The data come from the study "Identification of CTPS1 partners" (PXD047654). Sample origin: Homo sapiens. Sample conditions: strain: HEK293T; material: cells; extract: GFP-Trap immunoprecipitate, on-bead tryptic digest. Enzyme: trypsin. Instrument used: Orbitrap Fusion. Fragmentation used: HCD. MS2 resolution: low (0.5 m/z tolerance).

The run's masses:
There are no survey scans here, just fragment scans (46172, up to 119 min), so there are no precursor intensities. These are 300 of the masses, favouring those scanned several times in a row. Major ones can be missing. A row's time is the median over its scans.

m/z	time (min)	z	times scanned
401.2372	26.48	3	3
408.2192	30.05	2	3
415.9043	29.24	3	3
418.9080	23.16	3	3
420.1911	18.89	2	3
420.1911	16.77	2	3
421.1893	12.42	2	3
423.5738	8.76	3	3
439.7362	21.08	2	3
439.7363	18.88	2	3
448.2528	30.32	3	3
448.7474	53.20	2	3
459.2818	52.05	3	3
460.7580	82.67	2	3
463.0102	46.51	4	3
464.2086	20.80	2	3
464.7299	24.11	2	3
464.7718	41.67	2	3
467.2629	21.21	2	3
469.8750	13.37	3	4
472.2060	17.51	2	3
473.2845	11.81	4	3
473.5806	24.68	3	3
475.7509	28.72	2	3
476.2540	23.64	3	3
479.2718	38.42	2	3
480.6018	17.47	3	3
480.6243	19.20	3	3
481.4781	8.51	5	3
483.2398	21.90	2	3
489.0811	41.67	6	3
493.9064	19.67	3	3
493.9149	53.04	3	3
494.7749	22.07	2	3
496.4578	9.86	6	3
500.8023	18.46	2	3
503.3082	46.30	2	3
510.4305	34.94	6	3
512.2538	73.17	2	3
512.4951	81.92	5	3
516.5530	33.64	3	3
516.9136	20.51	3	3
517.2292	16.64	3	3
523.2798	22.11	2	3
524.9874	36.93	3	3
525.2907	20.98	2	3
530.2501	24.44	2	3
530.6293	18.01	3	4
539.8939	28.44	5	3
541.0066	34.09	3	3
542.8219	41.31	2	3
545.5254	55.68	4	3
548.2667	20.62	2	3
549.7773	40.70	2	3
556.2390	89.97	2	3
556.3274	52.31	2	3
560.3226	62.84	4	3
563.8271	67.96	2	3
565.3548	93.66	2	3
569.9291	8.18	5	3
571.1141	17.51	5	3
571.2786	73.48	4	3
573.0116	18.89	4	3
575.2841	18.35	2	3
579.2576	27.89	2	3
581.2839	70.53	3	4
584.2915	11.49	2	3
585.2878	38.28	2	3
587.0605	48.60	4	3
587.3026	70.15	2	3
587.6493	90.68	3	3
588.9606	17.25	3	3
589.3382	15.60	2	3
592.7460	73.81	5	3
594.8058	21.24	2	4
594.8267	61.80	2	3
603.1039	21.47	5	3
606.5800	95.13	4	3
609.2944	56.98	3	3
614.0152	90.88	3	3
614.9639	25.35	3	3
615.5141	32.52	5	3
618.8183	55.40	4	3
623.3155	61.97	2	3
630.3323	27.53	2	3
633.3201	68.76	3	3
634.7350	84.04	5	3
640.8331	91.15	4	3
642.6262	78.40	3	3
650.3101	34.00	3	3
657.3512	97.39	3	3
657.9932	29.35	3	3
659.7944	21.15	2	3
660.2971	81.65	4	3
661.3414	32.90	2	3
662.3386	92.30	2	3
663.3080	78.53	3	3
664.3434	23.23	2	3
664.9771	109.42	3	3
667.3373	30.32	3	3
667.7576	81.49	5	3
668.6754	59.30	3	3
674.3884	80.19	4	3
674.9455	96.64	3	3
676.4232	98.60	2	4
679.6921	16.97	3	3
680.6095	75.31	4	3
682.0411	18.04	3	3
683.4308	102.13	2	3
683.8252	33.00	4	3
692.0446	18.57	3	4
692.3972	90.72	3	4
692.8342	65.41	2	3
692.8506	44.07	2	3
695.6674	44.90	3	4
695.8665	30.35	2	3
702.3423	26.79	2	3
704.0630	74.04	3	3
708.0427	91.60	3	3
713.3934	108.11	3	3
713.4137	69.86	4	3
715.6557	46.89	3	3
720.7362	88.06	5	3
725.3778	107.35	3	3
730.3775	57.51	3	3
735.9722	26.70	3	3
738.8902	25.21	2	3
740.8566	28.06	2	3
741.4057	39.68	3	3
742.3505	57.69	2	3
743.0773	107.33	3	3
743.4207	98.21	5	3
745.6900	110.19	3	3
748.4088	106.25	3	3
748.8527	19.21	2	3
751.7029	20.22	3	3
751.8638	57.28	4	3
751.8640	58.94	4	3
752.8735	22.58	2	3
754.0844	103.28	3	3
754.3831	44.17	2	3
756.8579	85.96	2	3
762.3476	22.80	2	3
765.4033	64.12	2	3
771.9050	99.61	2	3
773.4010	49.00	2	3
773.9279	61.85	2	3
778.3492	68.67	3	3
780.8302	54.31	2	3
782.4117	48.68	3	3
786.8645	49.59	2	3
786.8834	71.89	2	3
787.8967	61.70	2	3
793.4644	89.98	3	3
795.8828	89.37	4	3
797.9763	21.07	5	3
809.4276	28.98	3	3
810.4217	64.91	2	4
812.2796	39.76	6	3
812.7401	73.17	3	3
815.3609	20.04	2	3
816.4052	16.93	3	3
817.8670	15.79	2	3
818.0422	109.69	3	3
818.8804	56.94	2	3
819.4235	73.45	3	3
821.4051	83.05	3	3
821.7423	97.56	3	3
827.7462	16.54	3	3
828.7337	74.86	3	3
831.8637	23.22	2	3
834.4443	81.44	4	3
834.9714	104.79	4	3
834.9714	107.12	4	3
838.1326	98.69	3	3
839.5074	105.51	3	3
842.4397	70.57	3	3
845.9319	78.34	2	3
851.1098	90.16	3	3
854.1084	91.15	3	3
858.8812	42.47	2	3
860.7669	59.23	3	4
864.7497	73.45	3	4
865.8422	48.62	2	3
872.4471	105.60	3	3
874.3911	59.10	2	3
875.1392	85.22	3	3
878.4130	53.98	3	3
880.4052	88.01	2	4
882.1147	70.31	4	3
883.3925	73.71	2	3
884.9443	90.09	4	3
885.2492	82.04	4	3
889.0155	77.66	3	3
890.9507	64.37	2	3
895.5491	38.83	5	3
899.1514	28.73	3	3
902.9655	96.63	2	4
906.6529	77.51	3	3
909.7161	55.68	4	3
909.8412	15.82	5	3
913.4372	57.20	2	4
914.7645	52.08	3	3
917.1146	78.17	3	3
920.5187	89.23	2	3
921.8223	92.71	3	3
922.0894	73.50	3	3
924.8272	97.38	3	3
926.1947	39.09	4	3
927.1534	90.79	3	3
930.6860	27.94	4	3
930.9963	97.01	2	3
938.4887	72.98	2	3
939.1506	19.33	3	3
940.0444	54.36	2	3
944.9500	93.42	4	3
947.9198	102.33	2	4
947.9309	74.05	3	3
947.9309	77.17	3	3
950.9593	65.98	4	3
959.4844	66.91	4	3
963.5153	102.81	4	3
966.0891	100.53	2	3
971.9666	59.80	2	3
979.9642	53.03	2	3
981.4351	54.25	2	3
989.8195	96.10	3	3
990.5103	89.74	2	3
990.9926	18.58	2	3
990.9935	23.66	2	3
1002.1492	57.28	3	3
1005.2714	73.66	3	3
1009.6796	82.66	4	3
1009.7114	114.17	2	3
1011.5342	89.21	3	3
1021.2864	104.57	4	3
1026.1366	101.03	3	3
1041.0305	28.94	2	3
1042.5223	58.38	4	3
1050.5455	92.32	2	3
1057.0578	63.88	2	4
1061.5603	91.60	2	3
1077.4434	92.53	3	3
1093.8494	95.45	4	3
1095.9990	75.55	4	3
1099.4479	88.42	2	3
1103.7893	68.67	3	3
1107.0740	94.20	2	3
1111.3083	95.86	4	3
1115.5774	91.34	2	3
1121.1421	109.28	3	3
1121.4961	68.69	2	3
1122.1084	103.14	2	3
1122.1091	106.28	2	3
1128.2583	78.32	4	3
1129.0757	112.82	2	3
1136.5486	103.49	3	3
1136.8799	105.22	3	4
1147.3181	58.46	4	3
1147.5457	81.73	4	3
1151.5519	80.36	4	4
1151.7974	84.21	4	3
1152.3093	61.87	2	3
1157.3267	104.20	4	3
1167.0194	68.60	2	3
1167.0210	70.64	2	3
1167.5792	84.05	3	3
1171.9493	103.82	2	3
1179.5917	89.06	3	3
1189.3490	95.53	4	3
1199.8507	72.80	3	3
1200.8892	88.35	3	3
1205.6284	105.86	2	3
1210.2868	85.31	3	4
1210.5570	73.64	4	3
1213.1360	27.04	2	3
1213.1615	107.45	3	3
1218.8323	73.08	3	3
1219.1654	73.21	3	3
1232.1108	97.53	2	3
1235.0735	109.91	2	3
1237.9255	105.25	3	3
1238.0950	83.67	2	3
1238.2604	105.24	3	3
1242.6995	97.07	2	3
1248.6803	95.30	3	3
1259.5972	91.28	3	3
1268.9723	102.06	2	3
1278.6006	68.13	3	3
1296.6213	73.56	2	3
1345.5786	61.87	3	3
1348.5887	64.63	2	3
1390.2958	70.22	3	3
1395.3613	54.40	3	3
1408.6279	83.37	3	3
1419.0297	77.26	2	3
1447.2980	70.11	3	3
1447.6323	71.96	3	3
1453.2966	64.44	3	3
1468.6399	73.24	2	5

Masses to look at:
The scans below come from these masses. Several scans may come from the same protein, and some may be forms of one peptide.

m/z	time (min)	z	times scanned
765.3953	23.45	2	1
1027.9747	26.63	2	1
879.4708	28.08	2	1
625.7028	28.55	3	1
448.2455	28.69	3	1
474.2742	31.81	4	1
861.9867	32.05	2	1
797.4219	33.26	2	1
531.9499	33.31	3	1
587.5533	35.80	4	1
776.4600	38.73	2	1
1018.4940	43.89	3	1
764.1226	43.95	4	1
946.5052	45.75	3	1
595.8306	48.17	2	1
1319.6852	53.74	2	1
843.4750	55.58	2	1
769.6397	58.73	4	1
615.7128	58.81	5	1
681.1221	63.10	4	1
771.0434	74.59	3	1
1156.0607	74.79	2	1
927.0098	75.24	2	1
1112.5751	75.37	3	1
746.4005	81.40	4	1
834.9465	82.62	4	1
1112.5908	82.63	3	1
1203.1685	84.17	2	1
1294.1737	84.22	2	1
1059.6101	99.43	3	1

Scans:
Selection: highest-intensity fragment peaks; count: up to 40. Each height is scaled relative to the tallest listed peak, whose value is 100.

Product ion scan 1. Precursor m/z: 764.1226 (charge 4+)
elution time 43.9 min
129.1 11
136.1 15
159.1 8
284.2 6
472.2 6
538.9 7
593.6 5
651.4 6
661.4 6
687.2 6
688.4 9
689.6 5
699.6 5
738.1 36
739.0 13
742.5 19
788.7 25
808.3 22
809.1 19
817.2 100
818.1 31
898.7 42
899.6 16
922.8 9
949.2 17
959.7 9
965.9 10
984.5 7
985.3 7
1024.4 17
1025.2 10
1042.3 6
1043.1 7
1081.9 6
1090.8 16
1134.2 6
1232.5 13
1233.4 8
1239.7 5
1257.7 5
What each peak is: Imm-Y = 136.1, y4 = 472.2, b7 = 687.2, y6 = 688.4, y15++ = 738.1, y16++ = 788.7, y17-H2O++ or y17-NH3++ = 808.3, y17++ = 817.2, y18++ = 898.7, y27+++ = 922.8, y19++ = 949.2, y28+++ = 965.9, y20++ = 984.5, y21++ = 1042.3, y22++ = 1090.8, y24++ = 1232.5, b12-H2O = 1239.7, b12 = 1257.7
Peptide candidates:
1) ASESSKPWPDATYGTGSASRASAVSELSPR with an M+1 precursor 0.99
From: Thyroid hormone receptor-associated protein 3 (THRAP3, Q9Y2W1)

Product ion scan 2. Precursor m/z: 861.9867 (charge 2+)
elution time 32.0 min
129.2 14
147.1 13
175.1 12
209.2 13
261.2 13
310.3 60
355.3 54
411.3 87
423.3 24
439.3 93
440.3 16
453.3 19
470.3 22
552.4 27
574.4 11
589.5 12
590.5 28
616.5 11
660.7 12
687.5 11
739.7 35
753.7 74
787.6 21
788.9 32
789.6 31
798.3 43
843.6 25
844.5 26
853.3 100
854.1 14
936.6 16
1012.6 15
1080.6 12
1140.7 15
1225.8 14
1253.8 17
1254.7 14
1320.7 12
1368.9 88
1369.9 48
What each peak is: y1-H2O = 129.2, y1 = 147.1, b2 = 261.2, y3 = 355.3, y7-H2O++ = 411.3, y4-NH3 = 453.3, y4 = 470.3, b13++ = 753.7, b7 = 787.6, b14++ = 788.9, precursor-H2O++ = 853.3, y8 = 936.6, b9 = 1012.6, y10 = 1080.6, b10 = 1140.7, a11 = 1225.8, b11 = 1253.8, b11 isotope = 1254.7, b12 = 1368.9, b12 isotope = 1369.9
Peptide candidates:
1) LFIIRGSPQQIDHAK 0.99
From: Far upstream element-binding protein 2 (KHSRP, Q92945)

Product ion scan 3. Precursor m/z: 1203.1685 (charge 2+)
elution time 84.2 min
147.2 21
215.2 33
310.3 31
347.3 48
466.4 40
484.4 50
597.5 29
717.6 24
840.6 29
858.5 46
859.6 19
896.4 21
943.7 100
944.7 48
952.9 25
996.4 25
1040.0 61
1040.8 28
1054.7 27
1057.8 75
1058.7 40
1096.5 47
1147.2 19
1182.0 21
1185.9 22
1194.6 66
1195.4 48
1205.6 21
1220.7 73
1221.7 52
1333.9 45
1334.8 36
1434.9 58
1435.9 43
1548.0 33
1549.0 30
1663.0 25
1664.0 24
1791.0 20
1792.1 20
What each peak is: y1 = 147.2, b2 = 215.2, b3-H2O = 310.3, y3 = 347.3, b5-H2O = 484.4, b6-H2O = 597.5, y6 = 717.6, b8-H2O = 840.6, b8 = 858.5, b8 isotope = 859.6, y15++ = 896.4, y8 = 943.7, y8 isotope = 944.7, y16++ = 952.9, y17++ = 996.4, y18++ = 1040.0, b10-H2O = 1054.7, y9 = 1057.8, y9 isotope = 1058.7, y19++ = 1096.5, b11 = 1185.9, precursor-H2O++ = 1194.6, y10 = 1220.7, y10 isotope = 1221.7, y11 = 1333.9, y11 isotope = 1334.8, y12 = 1434.9, y12 isotope = 1435.9, y13 = 1548.0, y13 isotope = 1549.0, y14 = 1663.0, y14 isotope = 1664.0, y15 = 1791.0, y15 isotope = 1792.1
Peptide candidates:
1) ITISSLQDLTLYNPERTITVK 0.99
From: Insulin-like growth factor 2 mRNA-binding protein 1 (IGF2BP1, Q9NZI8)

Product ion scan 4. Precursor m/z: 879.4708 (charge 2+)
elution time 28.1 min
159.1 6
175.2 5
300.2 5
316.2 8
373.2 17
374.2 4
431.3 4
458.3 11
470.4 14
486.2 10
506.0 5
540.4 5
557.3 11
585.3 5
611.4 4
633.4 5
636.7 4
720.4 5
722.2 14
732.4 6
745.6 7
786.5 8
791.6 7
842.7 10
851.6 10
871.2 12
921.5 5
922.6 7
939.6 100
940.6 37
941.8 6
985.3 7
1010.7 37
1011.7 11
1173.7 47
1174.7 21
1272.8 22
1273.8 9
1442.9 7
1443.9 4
What each peak is: y1 = 175.2, b2 = 316.2, b3 = 373.2, b3 isotope = 374.2, y3 = 431.3, a4 = 458.3, y8++ = 470.4, b4 = 486.2, y9++ = 506.0, a5 = 557.3, b5 = 585.3, a6 = 720.4, y13++ = 722.2, y6 = 745.6, y14++ = 786.5, y7 = 842.7, y8-H2O = 921.5, y8-NH3 = 922.6, y8 = 939.6, y8 isotope = 940.6, y9 = 1010.7, y9 isotope = 1011.7, y10 = 1173.7, y10 isotope = 1174.7, y11 = 1272.8, y11 isotope = 1273.8, y13 = 1442.9, y13 isotope = 1443.9
Peptide candidates:
1) WEGLVYAPPGKEKQR 0.99
From: Thyroid hormone receptor-associated protein 3 (THRAP3, Q9Y2W1)

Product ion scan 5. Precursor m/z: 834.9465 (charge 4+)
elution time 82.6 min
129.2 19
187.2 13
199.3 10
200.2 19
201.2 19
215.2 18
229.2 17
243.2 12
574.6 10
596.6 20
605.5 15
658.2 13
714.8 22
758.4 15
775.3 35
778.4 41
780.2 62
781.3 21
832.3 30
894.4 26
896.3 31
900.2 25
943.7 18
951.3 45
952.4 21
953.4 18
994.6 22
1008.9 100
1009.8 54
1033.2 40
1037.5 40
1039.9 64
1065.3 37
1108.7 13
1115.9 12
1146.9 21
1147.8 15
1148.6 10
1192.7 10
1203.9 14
What each peak is: y1-H2O = 129.2, a2 = 201.2, b2 = 229.2, y14++ = 832.3, y15++ = 896.3, y8 = 943.7, b17++ = 951.3, y18++ = 1039.9, y20++ = 1146.9
Peptide candidates:
1) VEQDTETKITISSLQDLTLYNPERTITVK with an M+1 precursor 0.85
From: Insulin-like growth factor 2 mRNA-binding protein 1 (IGF2BP1, Q9NZI8)

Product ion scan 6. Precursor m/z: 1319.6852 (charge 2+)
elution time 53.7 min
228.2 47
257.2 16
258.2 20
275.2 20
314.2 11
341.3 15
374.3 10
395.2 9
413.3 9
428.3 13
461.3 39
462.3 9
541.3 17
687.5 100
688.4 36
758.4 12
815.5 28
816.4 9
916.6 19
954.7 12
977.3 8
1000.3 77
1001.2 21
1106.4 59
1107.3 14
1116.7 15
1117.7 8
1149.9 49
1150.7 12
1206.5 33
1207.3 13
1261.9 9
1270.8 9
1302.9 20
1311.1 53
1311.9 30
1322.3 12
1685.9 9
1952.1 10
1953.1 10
What each peak is: b2 = 228.2, y2-H2O = 257.2, y2-NH3 = 258.2, y2 = 275.2, b3 = 341.3, y3 = 374.3, b4 = 428.3, y4 = 461.3, y4 isotope = 462.3, y6 = 687.5, y6 isotope = 688.4, y7 = 758.4, y8 = 815.5, y8 isotope = 816.4, y9 = 916.6, b10 = 954.7, y20++ = 1000.3, y22++ = 1106.4, y11 = 1116.7, y11 isotope = 1117.7, y23++ = 1149.9, y24++ = 1206.5, y13 = 1302.9, precursor-H2O++ = 1311.1, b20 = 1952.1, b20 isotope = 1953.1
Peptide candidates:
1) VQISPDSGGLPERSVSLTGAPESVQK 0.99
From: Far upstream element-binding protein 2 (KHSRP, Q92945)

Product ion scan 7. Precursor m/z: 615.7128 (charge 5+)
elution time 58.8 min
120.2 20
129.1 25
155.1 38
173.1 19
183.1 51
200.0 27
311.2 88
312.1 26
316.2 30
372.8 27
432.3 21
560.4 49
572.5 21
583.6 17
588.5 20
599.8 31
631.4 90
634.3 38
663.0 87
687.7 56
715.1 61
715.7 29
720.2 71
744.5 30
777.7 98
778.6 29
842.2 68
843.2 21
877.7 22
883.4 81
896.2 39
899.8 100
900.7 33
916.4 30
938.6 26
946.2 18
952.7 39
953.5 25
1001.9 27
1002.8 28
What each peak is: Imm-F = 120.2, y1-H2O = 129.1, a2 = 173.1, b3-H2O = 311.2, y5++ = 316.2, y6++ = 372.8, y3 = 432.3, y4 = 560.4, y5 = 631.4, y13++ = 720.2, y6 = 744.5, y14++ = 777.7, y15++ = 842.2, y23+++ = 883.4, y16++ = 899.8, y24+++ = 916.4
Peptide candidates:
1) EAQVNVRMDSFDEDLARPSGLLAQERK 0.90
From: Thyroid hormone receptor-associated protein 3 (THRAP3, Q9Y2W1)

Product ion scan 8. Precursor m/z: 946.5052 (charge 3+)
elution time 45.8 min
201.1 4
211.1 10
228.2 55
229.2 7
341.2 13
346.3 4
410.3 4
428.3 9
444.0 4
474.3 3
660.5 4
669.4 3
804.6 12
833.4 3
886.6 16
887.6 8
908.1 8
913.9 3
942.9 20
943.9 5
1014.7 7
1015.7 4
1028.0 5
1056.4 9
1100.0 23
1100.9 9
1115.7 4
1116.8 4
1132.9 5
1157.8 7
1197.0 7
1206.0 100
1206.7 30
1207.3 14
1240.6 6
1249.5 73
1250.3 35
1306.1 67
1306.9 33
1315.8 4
Relative to scan 6, this peptide measures about 199.14 Da heavier. Shared peaks include scan 6's b2, b3 and b4. Shifted by that mass: that scan's y2 to 474.3 (y4 here), y4 to 660.5 (y6 here), y6 to 886.6 (y8 here), y8 to 1014.7 (y10 here), y9 to 1115.7 (y11 here).
What each peak is: y2-NH3 = 201.1, b2-NH3 = 211.1, b2 = 228.2, b3 = 341.2, y3 = 346.3, b4-H2O = 410.3, b4 = 428.3, y8++ = 444.0, y4 = 474.3, y6 = 660.5, y25+++ = 833.4, y8 = 886.6, y8 isotope = 887.6, y18++ = 942.9, y10 = 1014.7, y10 isotope = 1015.7, y21++ = 1056.4, y22++ = 1100.0, y11 = 1115.7, y24++ = 1206.0, y25++ = 1249.5, y26++ = 1306.1, y13 = 1315.8
Peptide candidates:
1) VQISPDSGGLPERSVSLTGAPESVQKAK 0.99
From: Far upstream element-binding protein 2 (KHSRP, Q92945)

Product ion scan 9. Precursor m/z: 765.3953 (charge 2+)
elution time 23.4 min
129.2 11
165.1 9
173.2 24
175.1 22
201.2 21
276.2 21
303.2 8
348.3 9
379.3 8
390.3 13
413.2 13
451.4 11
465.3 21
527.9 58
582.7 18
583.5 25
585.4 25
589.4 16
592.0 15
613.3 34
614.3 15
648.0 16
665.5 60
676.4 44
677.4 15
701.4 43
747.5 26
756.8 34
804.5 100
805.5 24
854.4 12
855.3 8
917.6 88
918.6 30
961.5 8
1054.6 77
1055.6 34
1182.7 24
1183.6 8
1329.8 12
What each peak is: a2 = 173.2, y1 = 175.1, b2 = 201.2, y2 = 303.2, b3 = 348.3, y3 = 390.3, y9++ = 527.9, a5 = 585.4, y5 = 589.4, y10++ = 592.0, b5 = 613.3, b5 isotope = 614.3, y11++ = 665.5, y6 = 676.4, y6 isotope = 677.4, precursor-H2O++ = 756.8, y7 = 804.5, y7 isotope = 805.5, b7 = 854.4, b7 isotope = 855.3, y8 = 917.6, y8 isotope = 918.6, y9 = 1054.6, y9 isotope = 1055.6, y10 = 1182.7, y10 isotope = 1183.6, y11 = 1329.8
Peptide candidates:
1) SIFQHIQSAQSQR 0.99
From: Thyroid hormone receptor-associated protein 3 (THRAP3, Q9Y2W1)

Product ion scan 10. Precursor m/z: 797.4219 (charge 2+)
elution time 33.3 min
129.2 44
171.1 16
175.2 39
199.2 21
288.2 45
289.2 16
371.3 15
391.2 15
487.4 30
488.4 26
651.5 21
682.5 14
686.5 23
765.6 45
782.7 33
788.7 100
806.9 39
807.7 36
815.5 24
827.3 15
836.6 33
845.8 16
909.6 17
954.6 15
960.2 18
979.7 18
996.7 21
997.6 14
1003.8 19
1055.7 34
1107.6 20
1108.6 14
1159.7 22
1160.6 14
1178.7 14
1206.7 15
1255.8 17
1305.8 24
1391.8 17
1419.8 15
What each peak is: y1 = 175.2, y3-NH3 = 371.3, b4-H2O = 391.2, y4 = 487.4, y6 = 686.5, precursor-H2O++ = 788.7, y7 = 815.5, y8-NH3 = 954.6, b9 = 979.7, y9-NH3 = 1055.7, b10 = 1107.6, b10 isotope = 1108.6, a11 = 1178.7, b11 = 1206.7, y11-NH3 = 1255.8, a13 = 1391.8, y12 or b13 = 1419.8
Peptide candidates:
1) SSFSITREAQVNVR 0.99
From: Thyroid hormone receptor-associated protein 3 (THRAP3, Q9Y2W1)

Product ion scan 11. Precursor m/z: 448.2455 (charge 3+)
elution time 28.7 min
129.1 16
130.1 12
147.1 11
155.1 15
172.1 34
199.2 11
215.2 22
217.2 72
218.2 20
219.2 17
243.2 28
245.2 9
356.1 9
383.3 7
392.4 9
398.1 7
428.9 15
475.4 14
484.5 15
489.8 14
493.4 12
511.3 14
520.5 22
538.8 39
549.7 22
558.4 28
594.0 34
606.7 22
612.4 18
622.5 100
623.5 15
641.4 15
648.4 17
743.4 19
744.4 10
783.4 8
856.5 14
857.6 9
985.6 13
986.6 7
What each peak is: y1-H2O = 129.1, y1 = 147.1, a2 = 217.2, y2 = 218.2, b2 = 245.2, y7++ = 428.9, y4 = 475.4, y8-H2O++ = 484.5, b8-H2O++ = 489.8, y8++ = 493.4, y9++ = 549.7, y10++ = 606.7, y5 = 612.4, y6 = 743.4, y6 isotope = 744.4, y7 = 856.5, y7 isotope = 857.6, y8 = 985.6, y8 isotope = 986.6
Peptide candidates:
1) MILEIMHKEAK 0.99
From: Insulin-like growth factor 2 mRNA-binding protein 1 (IGF2BP1, Q9NZI8)

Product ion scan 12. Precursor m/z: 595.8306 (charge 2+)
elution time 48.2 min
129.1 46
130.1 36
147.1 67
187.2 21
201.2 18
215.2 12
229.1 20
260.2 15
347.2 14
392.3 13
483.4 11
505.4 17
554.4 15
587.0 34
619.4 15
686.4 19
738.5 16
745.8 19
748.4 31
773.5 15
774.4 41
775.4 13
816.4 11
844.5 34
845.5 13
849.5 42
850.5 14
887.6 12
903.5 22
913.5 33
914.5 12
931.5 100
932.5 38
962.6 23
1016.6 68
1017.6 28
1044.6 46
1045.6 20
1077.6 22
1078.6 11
What each peak is: y1-H2O = 129.1, y1 = 147.1, y2 = 260.2, y3 = 347.2, y5 = 505.4, precursor-H2O++ = 587.0, b6 = 686.4, b7 = 773.5, b8 = 844.5, b8 isotope = 845.5, a9 = 903.5, b9-H2O = 913.5, b9 = 931.5, b9 isotope = 932.5, b10 = 1044.6, b10 isotope = 1045.6
Peptide candidates:
1) [Gln->pyro-Glu]-QLSRFASASIK 0.99
From: Insulin-like growth factor 2 mRNA-binding protein 1 (IGF2BP1, Q9NZI8)

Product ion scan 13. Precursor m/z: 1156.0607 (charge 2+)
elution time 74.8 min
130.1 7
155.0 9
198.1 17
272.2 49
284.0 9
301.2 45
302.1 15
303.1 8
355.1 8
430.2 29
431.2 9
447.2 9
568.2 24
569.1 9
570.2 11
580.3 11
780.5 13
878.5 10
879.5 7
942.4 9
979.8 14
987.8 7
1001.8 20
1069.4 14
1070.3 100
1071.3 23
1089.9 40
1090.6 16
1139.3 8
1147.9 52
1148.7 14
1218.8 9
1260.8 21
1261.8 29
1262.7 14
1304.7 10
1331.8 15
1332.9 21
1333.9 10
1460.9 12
What each peak is: y1-NH3 = 130.1, b2 = 272.2, y3-NH3 = 430.2, y3-NH3 isotope = 431.2, y3 = 447.2, b8 = 942.4, b16++ = 1001.8, precursor-NH3++ = 1147.9, b10 = 1218.8, b11 = 1331.8
Peptide candidates:
1) RDPPAYIEEFLQQYNHYK 0.90
From: Protein SDA1 homolog (SDAD1, Q9NVU7)

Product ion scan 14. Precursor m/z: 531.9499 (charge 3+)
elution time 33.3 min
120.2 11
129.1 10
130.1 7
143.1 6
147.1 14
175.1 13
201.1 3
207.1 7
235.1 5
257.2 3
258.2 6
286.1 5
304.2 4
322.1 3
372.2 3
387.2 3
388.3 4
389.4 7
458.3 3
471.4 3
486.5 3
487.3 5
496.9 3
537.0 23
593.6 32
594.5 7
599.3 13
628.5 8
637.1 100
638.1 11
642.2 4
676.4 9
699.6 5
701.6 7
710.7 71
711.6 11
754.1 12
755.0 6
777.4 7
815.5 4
What each peak is: Imm-F = 120.2, a2 = 147.1, y1 or b2 = 175.1, y2-NH3 = 257.2, b3-H2O = 304.2, b3 = 322.1, y3 = 388.3, y8++ = 486.5, y4 = 487.3, y9++ = 537.0, y10++ = 593.6, y11++ = 637.1, y12++ or b13++ = 710.7, y13++ = 754.1, y7 = 815.5
Peptide candidates:
1) SSFSITREAQVNVR 0.99
From: Thyroid hormone receptor-associated protein 3 (THRAP3, Q9Y2W1)

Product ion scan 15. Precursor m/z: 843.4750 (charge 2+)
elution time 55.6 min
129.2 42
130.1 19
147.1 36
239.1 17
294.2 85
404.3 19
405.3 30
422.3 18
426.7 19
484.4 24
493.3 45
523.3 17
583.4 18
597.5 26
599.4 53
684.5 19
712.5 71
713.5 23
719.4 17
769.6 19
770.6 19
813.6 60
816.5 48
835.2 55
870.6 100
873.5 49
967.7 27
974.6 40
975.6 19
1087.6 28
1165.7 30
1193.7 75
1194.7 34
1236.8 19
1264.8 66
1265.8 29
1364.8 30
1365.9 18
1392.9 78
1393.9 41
What each peak is: y1-H2O = 129.2, y1 = 147.1, b2-NH3 = 239.1, y2 = 294.2, y3-H2O = 404.3, y3-NH3 = 405.3, y3 = 422.3, b9++ = 484.4, y4 = 493.3, b11++ = 597.5, b5 = 599.4, a6 = 684.5, b6 = 712.5, b6 isotope = 713.5, y6 = 719.4, b14++ = 770.6, b7 = 813.6, y7 = 816.5, b8 = 870.6, y8 = 873.5, b9 = 967.7, y9 = 974.6, y9 isotope = 975.6, y10 = 1087.6, a11 = 1165.7, b11 = 1193.7, b11 isotope = 1194.7, a12 = 1236.8, b12 = 1264.8, b12 isotope = 1265.8, b13 = 1392.9, b13 isotope = 1393.9
Peptide candidates:
1) VRMVIITGPPEAQFK 0.99
From: Insulin-like growth factor 2 mRNA-binding protein 1 (IGF2BP1, Q9NZI8) (or a close relative)

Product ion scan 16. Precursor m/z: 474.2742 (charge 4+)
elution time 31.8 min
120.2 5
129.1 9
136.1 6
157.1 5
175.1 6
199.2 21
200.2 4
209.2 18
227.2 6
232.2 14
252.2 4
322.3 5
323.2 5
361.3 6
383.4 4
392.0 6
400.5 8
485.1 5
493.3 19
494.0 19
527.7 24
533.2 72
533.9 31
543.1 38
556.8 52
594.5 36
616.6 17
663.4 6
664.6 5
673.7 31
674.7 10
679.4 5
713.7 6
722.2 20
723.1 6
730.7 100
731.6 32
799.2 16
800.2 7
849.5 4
What each peak is: Imm-F = 120.2, y1-H2O = 157.1, y1 = 175.1, a2 = 199.2, b2-H2O = 209.2, b2 = 227.2, y2 = 232.2, y3 = 361.3, y9++ = 493.3, y14+++ = 533.2, y10-H2O++ = 533.9, y10++ = 543.1, y15+++ = 556.8, y16+++ = 594.5, y11++ = 616.6, b6 = 663.4, y12++ = 673.7, y13++ = 730.7, y14++ = 799.2
Peptide candidates:
1) ILAHNNFVGRLIGKEGR 0.99
From: Insulin-like growth factor 2 mRNA-binding protein 1 (IGF2BP1, Q9NZI8) (or a close relative)

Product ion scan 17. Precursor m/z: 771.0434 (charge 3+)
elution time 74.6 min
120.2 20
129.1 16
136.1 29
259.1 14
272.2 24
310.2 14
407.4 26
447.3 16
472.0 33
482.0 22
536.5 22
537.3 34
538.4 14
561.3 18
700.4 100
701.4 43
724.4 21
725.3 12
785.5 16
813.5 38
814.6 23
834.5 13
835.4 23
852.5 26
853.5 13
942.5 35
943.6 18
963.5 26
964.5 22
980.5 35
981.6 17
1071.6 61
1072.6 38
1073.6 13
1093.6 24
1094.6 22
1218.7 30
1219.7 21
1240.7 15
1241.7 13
The same neutral mass as scan 13, at another charge and at about the same time. The peaks in common include scan 13's b2, b8, b10 and y3.
What each peak is: Imm-F = 120.2, a1 or y1-H2O = 129.1, Imm-Y = 136.1, b2 = 272.2, y2 = 310.2, b7++ = 407.4, y3 = 447.3, b8++ = 472.0, b9++ = 536.5, b5 = 537.3, b5 isotope = 538.4, y4 = 561.3, b6 = 700.4, b6 isotope = 701.4, y5 = 724.4, y5 isotope = 725.3, a7 or b13-H2O++ = 785.5, b7 = 813.5, b7 isotope = 814.6, y6-H2O = 834.5, y6-NH3 = 835.4, y6 = 852.5, y6 isotope = 853.5, b8 = 942.5, b8 isotope = 943.6, y7 = 980.5, y7 isotope = 981.6, b9 = 1071.6, b9 isotope = 1072.6, y8 = 1093.6, y8 isotope = 1094.6, b10 = 1218.7, b10 isotope = 1219.7, y9 = 1240.7, y9 isotope = 1241.7
Peptide candidates:
1) RDPPAYIEEFLQQYNHYK 0.99
From: Protein SDA1 homolog (SDAD1, Q9NVU7)

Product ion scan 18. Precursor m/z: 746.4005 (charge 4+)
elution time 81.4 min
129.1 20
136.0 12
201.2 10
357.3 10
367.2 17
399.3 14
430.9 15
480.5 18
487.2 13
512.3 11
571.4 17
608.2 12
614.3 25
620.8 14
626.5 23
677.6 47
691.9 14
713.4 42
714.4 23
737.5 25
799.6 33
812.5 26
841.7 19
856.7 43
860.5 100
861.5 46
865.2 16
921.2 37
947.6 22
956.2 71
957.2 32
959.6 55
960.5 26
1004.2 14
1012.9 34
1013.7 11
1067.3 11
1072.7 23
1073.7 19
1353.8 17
What each peak is: y6++ = 357.3, b3 = 367.2, y3 = 399.3, y7++ = 430.9, y8++ or b4 = 480.5, y4 = 512.3, b14+++ = 571.4, b15+++ = 614.3, b10++ = 620.8, y5 = 626.5, b11++ = 677.6, y6 = 713.4, y6 isotope = 714.4, b6 = 737.5, b13++ = 799.6, b14++ = 856.7, y7 = 860.5, y7 isotope = 861.5, b16++ = 956.2, y8 = 959.6, y8 isotope = 960.5, b17++ = 1012.9, y18++ = 1067.3, y9 = 1072.7, y9 isotope = 1073.7, b11 = 1353.8
Peptide candidates:
1) TQHLQELFSRIPFNQALVFSNLHSR 0.99
From: Probable ATP-dependent RNA helicase DDX20 (DDX20, Q9UHI6)

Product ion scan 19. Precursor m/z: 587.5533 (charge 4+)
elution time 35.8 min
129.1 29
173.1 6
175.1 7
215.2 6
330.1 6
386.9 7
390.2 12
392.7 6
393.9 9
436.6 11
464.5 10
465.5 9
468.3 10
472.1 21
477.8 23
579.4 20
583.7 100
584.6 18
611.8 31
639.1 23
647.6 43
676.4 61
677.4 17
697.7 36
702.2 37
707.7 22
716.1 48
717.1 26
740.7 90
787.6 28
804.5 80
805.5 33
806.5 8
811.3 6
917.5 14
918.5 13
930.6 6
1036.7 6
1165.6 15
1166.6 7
Relative to scan 9, the neutral mass is about 817.41 Da heavier. Shared peaks include scan 9's y1, y3, y6, y7 and y8. Moved by the same mass: that scan's b3 to 1165.6 (b9 here).
What each peak is: y1 = 175.1, y3 = 390.2, b11+++ = 477.8, y15+++ = 611.8, b10++ = 647.6, y6 = 676.4, y6 isotope = 677.4, y17+++ = 697.7, b11++ = 716.1, y18+++ = 740.7, y7 = 804.5, y7 isotope = 805.5, y8 = 917.5, y17-H2O++ = 1036.7, b9 = 1165.6, b9 isotope = 1166.6
Peptide candidates:
1) KEQEFRSIFQHIQSAQSQR 0.99
From: Thyroid hormone receptor-associated protein 3 (THRAP3, Q9Y2W1)

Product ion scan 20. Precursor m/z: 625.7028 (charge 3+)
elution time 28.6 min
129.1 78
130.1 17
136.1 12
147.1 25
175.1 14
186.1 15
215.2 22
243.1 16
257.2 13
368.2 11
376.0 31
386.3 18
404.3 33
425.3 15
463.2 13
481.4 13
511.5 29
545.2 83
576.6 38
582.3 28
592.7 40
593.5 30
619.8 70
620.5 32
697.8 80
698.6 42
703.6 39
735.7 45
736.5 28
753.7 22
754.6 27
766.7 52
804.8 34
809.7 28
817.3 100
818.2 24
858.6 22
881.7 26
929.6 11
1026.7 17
What each peak is: y1-H2O = 129.1, y1 = 147.1, y2-H2O = 186.1, a2 = 215.2, b2 = 243.1, b6++ or y12+++ = 376.0, y8++ = 386.3, b7++ = 425.3, b4-H2O = 463.2, b4 = 481.4, y15+++ = 511.5, y16+++ = 545.2, precursor-H2O+++ = 619.8, y14++ = 697.8, y15++ = 766.7, y16++ = 817.3, y9 = 858.6, y17++ = 881.7, y10 = 929.6, y11 = 1026.7
Peptide candidates:
1) LETHIRVPASAAGRVIGK 0.99
From: Insulin-like growth factor 2 mRNA-binding protein 1 (IGF2BP1, Q9NZI8)

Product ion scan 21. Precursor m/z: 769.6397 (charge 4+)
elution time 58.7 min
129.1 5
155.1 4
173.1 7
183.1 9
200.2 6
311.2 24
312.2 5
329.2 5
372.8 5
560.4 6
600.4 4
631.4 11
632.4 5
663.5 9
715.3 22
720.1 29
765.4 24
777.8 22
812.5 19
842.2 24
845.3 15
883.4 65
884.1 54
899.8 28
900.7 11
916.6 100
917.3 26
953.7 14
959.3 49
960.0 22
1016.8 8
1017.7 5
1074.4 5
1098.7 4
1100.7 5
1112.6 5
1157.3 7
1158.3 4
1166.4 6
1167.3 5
What each peak is: y1-H2O = 129.1, a2 = 173.1, b2-H2O = 183.1, b3-H2O = 311.2, b3 = 329.2, y6++ = 372.8, y4 = 560.4, y5 = 631.4, y5 isotope = 632.4, y12++ = 663.5, y13++ = 720.1, y14++ or b21+++ = 777.8, y21+++ = 812.5, y15++ = 842.2, y22+++ = 845.3, y23+++ = 883.4, y16++ = 899.8, y24+++ = 916.6, y25+++ = 959.3, y18++ = 1016.8, y19++ = 1074.4, y10 = 1098.7, b20-H2O++ = 1100.7, b10-H2O = 1112.6, b21++ = 1166.4
Peptide candidates:
1) EAQVNVRMDSFDEDLARPSGLLAQERK with an M+1 precursor 0.99
From: Thyroid hormone receptor-associated protein 3 (THRAP3, Q9Y2W1)

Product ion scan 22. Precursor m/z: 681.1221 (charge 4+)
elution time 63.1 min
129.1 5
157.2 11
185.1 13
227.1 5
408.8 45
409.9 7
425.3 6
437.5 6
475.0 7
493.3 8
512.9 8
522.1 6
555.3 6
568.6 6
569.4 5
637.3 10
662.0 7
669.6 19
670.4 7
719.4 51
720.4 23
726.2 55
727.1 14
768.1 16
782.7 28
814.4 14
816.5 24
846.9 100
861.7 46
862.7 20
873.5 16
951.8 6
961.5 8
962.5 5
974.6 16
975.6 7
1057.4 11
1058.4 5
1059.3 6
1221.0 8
Relative to scan 15, the neutral mass is about 1035.52 Da heavier. The peaks in common include scan 15's y4, y6, y7, y8 and y9.
What each peak is: y1-H2O = 129.1, a2 = 157.2, b2 = 185.1, y7++ = 408.8, y8++ = 437.5, b13+++ = 475.0, y4 = 493.3, b11++ = 568.6, b12-H2O++ = 637.3, y6 = 719.4, y6 isotope = 720.4, y22+++ = 814.4, y7 = 816.5, y23+++ = 846.9, y8 = 873.5, y9 = 974.6, y9 isotope = 975.6, y19++ = 1057.4, y22++ = 1221.0
Peptide candidates:
1) IAPPETPDSKVRMVIITGPPEAQFK 0.90
From: Insulin-like growth factor 2 mRNA-binding protein 1 (IGF2BP1, Q9NZI8)

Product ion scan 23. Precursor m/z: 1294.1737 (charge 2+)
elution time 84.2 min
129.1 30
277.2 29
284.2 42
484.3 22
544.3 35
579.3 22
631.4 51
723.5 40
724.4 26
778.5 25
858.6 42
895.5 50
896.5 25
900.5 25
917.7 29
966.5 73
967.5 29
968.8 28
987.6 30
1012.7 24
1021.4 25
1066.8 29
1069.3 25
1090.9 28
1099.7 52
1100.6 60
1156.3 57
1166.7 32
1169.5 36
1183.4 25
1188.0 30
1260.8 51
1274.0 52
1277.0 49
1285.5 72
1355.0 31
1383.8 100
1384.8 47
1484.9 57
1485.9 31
What each peak is: y1-H2O = 129.1, b2 = 277.2, y2 = 284.2, y4 = 484.3, b5-NH3 = 544.3, y5 = 631.4, y7 = 858.6, b8-NH3 = 900.5, b8 = 917.7, y8 = 987.6, y20++ = 1099.7, y9 = 1100.6, y21++ = 1156.3, precursor-H2O++ = 1285.5, y12 = 1383.8, y12 isotope = 1384.8, y13 = 1484.9, y13 isotope = 1485.9
Peptide candidates:
1) LYIGNLNESVTPADLEKVFAEHK 0.99
From: Insulin-like growth factor 2 mRNA-binding protein 1 (IGF2BP1, Q9NZI8)

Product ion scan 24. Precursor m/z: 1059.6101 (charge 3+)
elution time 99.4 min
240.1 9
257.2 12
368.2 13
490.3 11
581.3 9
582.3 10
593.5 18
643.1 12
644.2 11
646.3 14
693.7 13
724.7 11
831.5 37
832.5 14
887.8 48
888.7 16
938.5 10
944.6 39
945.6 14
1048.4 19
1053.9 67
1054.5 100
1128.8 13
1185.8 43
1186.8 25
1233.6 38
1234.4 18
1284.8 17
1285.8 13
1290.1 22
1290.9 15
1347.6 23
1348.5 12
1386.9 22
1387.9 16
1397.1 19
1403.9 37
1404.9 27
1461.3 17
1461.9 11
What each peak is: b2-NH3 = 240.1, b2 = 257.2, b3-NH3 = 368.2, b5-H2O = 581.3, b5-NH3 = 582.3, y12++ = 593.5, y13++ = 643.1, y6 = 646.3, y14++ = 724.7, y8 = 831.5, y8 isotope = 832.5, y17++ or b24+++ = 887.8, y9 = 944.6, y9 isotope = 945.6, precursor-H2O+++ = 1053.9, y11 = 1128.8, y12 = 1185.8, y12 isotope = 1186.8, y23++ = 1233.6, y13 = 1284.8, y13 isotope = 1285.8, y24++ = 1290.1, y25++ = 1347.6, b12-NH3 = 1386.9, b12-NH3 isotope = 1387.9, y26++ = 1397.1, b12 = 1403.9, b12 isotope = 1404.9, y27++ = 1461.3
Peptide candidates:
1) QQQVDIPLRLLVPTQYVGAIIGKEGATIR 0.90
From: Insulin-like growth factor 2 mRNA-binding protein 1 (IGF2BP1, Q9NZI8)

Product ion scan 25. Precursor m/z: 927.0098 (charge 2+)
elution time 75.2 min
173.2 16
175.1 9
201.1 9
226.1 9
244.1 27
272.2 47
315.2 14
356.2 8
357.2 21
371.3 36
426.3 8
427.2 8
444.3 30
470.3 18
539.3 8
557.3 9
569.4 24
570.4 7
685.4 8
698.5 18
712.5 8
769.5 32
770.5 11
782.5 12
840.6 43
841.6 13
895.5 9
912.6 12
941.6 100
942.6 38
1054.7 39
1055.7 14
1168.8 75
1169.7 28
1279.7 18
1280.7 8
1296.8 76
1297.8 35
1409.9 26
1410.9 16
What each peak is: a2 = 173.2, y1 = 175.1, b2 = 201.1, y2 = 272.2, b3 = 315.2, y3 = 371.3, b4-H2O = 426.3, b4 = 444.3, y4 = 470.3, b5-H2O = 539.3, b5 = 557.3, y5 = 569.4, y5 isotope = 570.4, b6 = 685.4, y6 = 698.5, y7 = 769.5, y7 isotope = 770.5, b7-NH3 = 782.5, y8 = 840.6, y8 isotope = 841.6, b8-NH3 = 895.5, b8 = 912.6, y9 = 941.6, y9 isotope = 942.6, y10 = 1054.7, y10 isotope = 1055.7, y11 = 1168.8, y11 isotope = 1169.7, y12-NH3 = 1279.7, y12-NH3 isotope = 1280.7, y12 = 1296.8, y12 isotope = 1297.8, y13 = 1409.9, y13 isotope = 1410.9
Peptide candidates:
1) TVNELQNLTAAEVVVPR 0.99
From: Insulin-like growth factor 2 mRNA-binding protein 1 (IGF2BP1, Q9NZI8)

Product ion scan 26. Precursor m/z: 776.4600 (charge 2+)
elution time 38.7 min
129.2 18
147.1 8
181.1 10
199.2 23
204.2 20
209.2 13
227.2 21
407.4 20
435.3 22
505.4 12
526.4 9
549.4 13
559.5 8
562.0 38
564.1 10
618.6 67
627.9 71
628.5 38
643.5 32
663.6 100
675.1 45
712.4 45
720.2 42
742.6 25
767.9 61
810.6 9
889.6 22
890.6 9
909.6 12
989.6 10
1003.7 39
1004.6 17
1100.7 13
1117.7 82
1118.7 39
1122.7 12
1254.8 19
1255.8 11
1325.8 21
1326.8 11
Compared with scan 16, this peptide measures about 342.16 Da lighter. The peaks in common include scan 16's b2. Moved by the same mass, divided by the ion's charge: scan 16's y13++ to 559.5 (y10++ here), y14++ to 627.9 (y11++ here).
What each peak is: y1-H2O = 129.2, y1 = 147.1, a2 = 199.2, y2 = 204.2, b2-H2O = 209.2, b2 = 227.2, a4 = 407.4, b4 = 435.3, b5 = 549.4, y10++ = 559.5, b10++ = 562.0, b11++ = 618.6, y11++ = 627.9, y6 = 643.5, y12++ = 663.6, b12++ = 675.1, y13++ = 720.2, y7 = 742.6, precursor-H2O++ = 767.9, b7 = 810.6, y8 = 889.6, y8 isotope = 890.6, b8 = 909.6, y9 = 1003.7, y9 isotope = 1004.6, y10-NH3 = 1100.7, y10 = 1117.7, y10 isotope = 1118.7, b10 = 1122.7, y11 = 1254.8, y11 isotope = 1255.8, y12 = 1325.8, y12 isotope = 1326.8
Peptide candidates:
1) ILAHNNFVGRLIGK 0.99
From: Insulin-like growth factor 2 mRNA-binding protein 1 (IGF2BP1, Q9NZI8) (or a close relative)

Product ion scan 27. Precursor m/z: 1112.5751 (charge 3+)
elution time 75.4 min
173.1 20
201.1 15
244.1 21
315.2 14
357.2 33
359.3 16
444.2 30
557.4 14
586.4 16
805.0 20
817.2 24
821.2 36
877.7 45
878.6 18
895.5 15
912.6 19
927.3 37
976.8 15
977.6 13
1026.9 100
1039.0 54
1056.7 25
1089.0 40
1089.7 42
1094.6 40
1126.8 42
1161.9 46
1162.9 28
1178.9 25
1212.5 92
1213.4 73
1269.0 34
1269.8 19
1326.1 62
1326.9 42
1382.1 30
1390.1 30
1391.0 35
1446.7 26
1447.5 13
What each peak is: a2 = 173.1, b2 = 201.1, b3 = 315.2, y3 = 359.3, b4 = 444.2, b5 = 557.4, y5 = 586.4, y15++ = 877.7, b8-NH3 = 895.5, b8 = 912.6, y16++ or y25+++ = 927.3, y17++ = 976.8, y18++ = 1026.9, y20++ = 1126.8, y21++ = 1161.9, y22++ = 1212.5, y23++ = 1269.0, y24++ = 1326.1, y25++ = 1390.1, y26++ = 1446.7
Peptide candidates:
1) TVNELQNLTAAEVVVPRDQTPDEN[Deamidated]DQVIVK 0.50
2) TVNELQNLTAAEVVVPRDQ[Deamidated]TPDENDQVIVK 0.35
From: Insulin-like growth factor 2 mRNA-binding protein 1 (IGF2BP1, Q9NZI8), if the peptide is right

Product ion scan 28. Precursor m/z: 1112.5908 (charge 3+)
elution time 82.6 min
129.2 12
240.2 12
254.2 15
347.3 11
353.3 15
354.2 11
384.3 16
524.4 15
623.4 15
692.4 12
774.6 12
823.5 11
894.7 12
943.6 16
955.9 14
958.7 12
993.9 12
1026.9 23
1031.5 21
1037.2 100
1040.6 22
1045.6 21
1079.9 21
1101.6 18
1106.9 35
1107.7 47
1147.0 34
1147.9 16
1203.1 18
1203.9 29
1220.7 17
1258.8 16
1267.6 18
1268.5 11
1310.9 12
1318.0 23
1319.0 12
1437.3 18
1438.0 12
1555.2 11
Compared with scan 3, this peptide measures about 930.43 Da heavier. The peaks in common include that scan's y3, y8 and y10.
What each peak is: y1-H2O = 129.2, y3 = 347.3, y13++ = 774.6, y8 = 943.6, y25+++ = 955.9, y26+++ or b18-NH3++ = 993.9, y9-NH3 = 1040.6, y28+++ = 1079.9, precursor-H2O+++ = 1106.9, y20++ = 1147.0, y21++ = 1203.1, y10 = 1220.7, y22++ = 1267.6, y23++ = 1318.0
Peptide candidates:
1) VEQDTETKITISSLQDLTLYNPERTITVK 0.90
From: Insulin-like growth factor 2 mRNA-binding protein 1 (IGF2BP1, Q9NZI8)

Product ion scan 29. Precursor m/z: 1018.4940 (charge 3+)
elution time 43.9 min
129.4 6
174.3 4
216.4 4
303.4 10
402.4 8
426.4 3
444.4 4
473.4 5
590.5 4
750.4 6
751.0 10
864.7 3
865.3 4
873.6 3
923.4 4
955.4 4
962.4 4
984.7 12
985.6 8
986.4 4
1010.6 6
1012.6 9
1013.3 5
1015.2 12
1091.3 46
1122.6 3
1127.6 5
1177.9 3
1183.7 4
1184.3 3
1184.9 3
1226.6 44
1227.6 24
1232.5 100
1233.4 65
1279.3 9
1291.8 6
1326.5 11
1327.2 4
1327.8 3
What each peak is: y9++ = 473.4, b6 = 590.5, y25+++ = 864.7, b8 = 873.6, y20++ = 984.7, b25++ = 1226.6, y24++ = 1232.5
Peptide candidates:
1) ASESSKPWPDATYGTGSASRASAVSELSPR with an M+1 precursor 0.40
2) EAENPEGEEKEAATLEVERPLPMEVEK 0.05
From: Thyroid hormone receptor-associated protein 3 (THRAP3, Q9Y2W1), if the peptide is right

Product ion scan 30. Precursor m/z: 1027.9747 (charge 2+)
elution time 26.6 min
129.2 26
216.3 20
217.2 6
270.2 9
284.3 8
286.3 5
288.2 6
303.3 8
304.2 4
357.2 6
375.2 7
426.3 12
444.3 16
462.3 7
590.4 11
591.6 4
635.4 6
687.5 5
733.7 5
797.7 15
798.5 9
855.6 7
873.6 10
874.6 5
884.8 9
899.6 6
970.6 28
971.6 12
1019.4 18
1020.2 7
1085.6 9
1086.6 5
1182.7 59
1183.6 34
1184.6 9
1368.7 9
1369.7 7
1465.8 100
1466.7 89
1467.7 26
What each peak is: b3-H2O = 270.2, b3 = 288.2, b4-H2O = 357.2, b4 = 375.2, b5-H2O = 444.3, b5 = 462.3, b6 = 590.4, b6 isotope = 591.6, y7 = 635.4, b7 = 687.5, y14++ = 733.7, y15++ = 797.7, y8 = 798.5, b8-H2O = 855.6, b8 = 873.6, b8 isotope = 874.6, y17++ = 884.8, y9 = 899.6, b9 or y10 = 970.6, precursor-H2O++ = 1019.4, y11 or b10 = 1085.6, y12 = 1182.7, y12 isotope = 1183.6, y13 = 1368.7, y13 isotope = 1369.7, y14 = 1465.8, y14 isotope = 1466.7
Peptide candidates:
1) ASESSKPWPDATYGTGSASR 0.99
From: Thyroid hormone receptor-associated protein 3 (THRAP3, Q9Y2W1)

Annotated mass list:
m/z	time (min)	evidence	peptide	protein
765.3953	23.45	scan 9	SIFQHIQSAQSQR	THRAP3
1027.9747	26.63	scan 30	ASESSKPWPDATYGTGSASR	THRAP3
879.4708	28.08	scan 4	WEGLVYAPPGKEKQR	THRAP3
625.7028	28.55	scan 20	LETHIRVPASAAGRVIGK	IGF2BP1
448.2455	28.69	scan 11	MILEIMHKEAK	IGF2BP1
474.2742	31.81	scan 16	ILAHNNFVGRLIGKEGR	IGF2BP1 (or a close relative)
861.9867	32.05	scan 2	LFIIRGSPQQIDHAK	KHSRP
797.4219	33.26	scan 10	SSFSITREAQVNVR	THRAP3
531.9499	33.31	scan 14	SSFSITREAQVNVR	THRAP3
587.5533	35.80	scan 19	KEQEFRSIFQHIQSAQSQR	THRAP3
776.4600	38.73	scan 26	ILAHNNFVGRLIGK	IGF2BP1 (or a close relative)
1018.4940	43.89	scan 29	ASESSKPWPDATYGTGSASRASAVSELSPR with an M+1 precursor (only a guess)	THRAP3, if the peptide is right
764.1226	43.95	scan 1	ASESSKPWPDATYGTGSASRASAVSELSPR with an M+1 precursor	THRAP3
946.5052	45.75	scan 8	VQISPDSGGLPERSVSLTGAPESVQKAK	KHSRP
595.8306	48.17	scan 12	[Gln->pyro-Glu]-QLSRFASASIK	IGF2BP1
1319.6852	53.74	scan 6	VQISPDSGGLPERSVSLTGAPESVQK	KHSRP
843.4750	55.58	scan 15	VRMVIITGPPEAQFK	IGF2BP1 (or a close relative)
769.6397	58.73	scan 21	EAQVNVRMDSFDEDLARPSGLLAQERK with an M+1 precursor	THRAP3
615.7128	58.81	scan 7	EAQVNVRMDSFDEDLARPSGLLAQERK	THRAP3
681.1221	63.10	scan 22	IAPPETPDSKVRMVIITGPPEAQFK	IGF2BP1
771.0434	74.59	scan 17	RDPPAYIEEFLQQYNHYK	SDAD1
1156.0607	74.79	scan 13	RDPPAYIEEFLQQYNHYK	SDAD1
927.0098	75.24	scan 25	TVNELQNLTAAEVVVPR	IGF2BP1
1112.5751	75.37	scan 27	TVNELQNLTAAEVVVPRDQTPDEN[Deamidated]DQVIVK (only a guess)	IGF2BP1, if the peptide is right
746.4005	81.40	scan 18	TQHLQELFSRIPFNQALVFSNLHSR	DDX20
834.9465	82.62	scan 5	VEQDTETKITISSLQDLTLYNPERTITVK with an M+1 precursor	IGF2BP1
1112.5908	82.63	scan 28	VEQDTETKITISSLQDLTLYNPERTITVK	IGF2BP1
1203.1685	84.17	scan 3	ITISSLQDLTLYNPERTITVK	IGF2BP1
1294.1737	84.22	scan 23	LYIGNLNESVTPADLEKVFAEHK	IGF2BP1
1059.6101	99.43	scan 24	QQQVDIPLRLLVPTQYVGAIIGKEGATIR	IGF2BP1

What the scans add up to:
- Scans 1, 4, 7, 9, 10, 14, 19, 21 and 30: 7 peptides of Thyroid hormone receptor-associated protein 3 (THRAP3, Q9Y2W1). These scans cover residues 216-245, 471-485, 559-592 and 603-621 of its 955 residues. Scan 29 may belong here too.
- Scans 2, 6 and 8: 3 peptides of Far upstream element-binding protein 2 (KHSRP, Q92945). These scans cover residues 178-205 and 474-488 of its 711 residues.
- Scans 3, 5, 11, 12, 15, 16, 20, 22, 23, 24, 25, 26 and 28: 12 peptides of Insulin-like growth factor 2 mRNA-binding protein 1 (IGF2BP1, Q9NZI8). These scans cover residues 4-26, 191-219, 259-269, 281-297, 302-330, 430-465, 488-505 and 509-525 of its 577 residues. 3 of the peptides could also come from a close relative. Scan 27 may belong here too.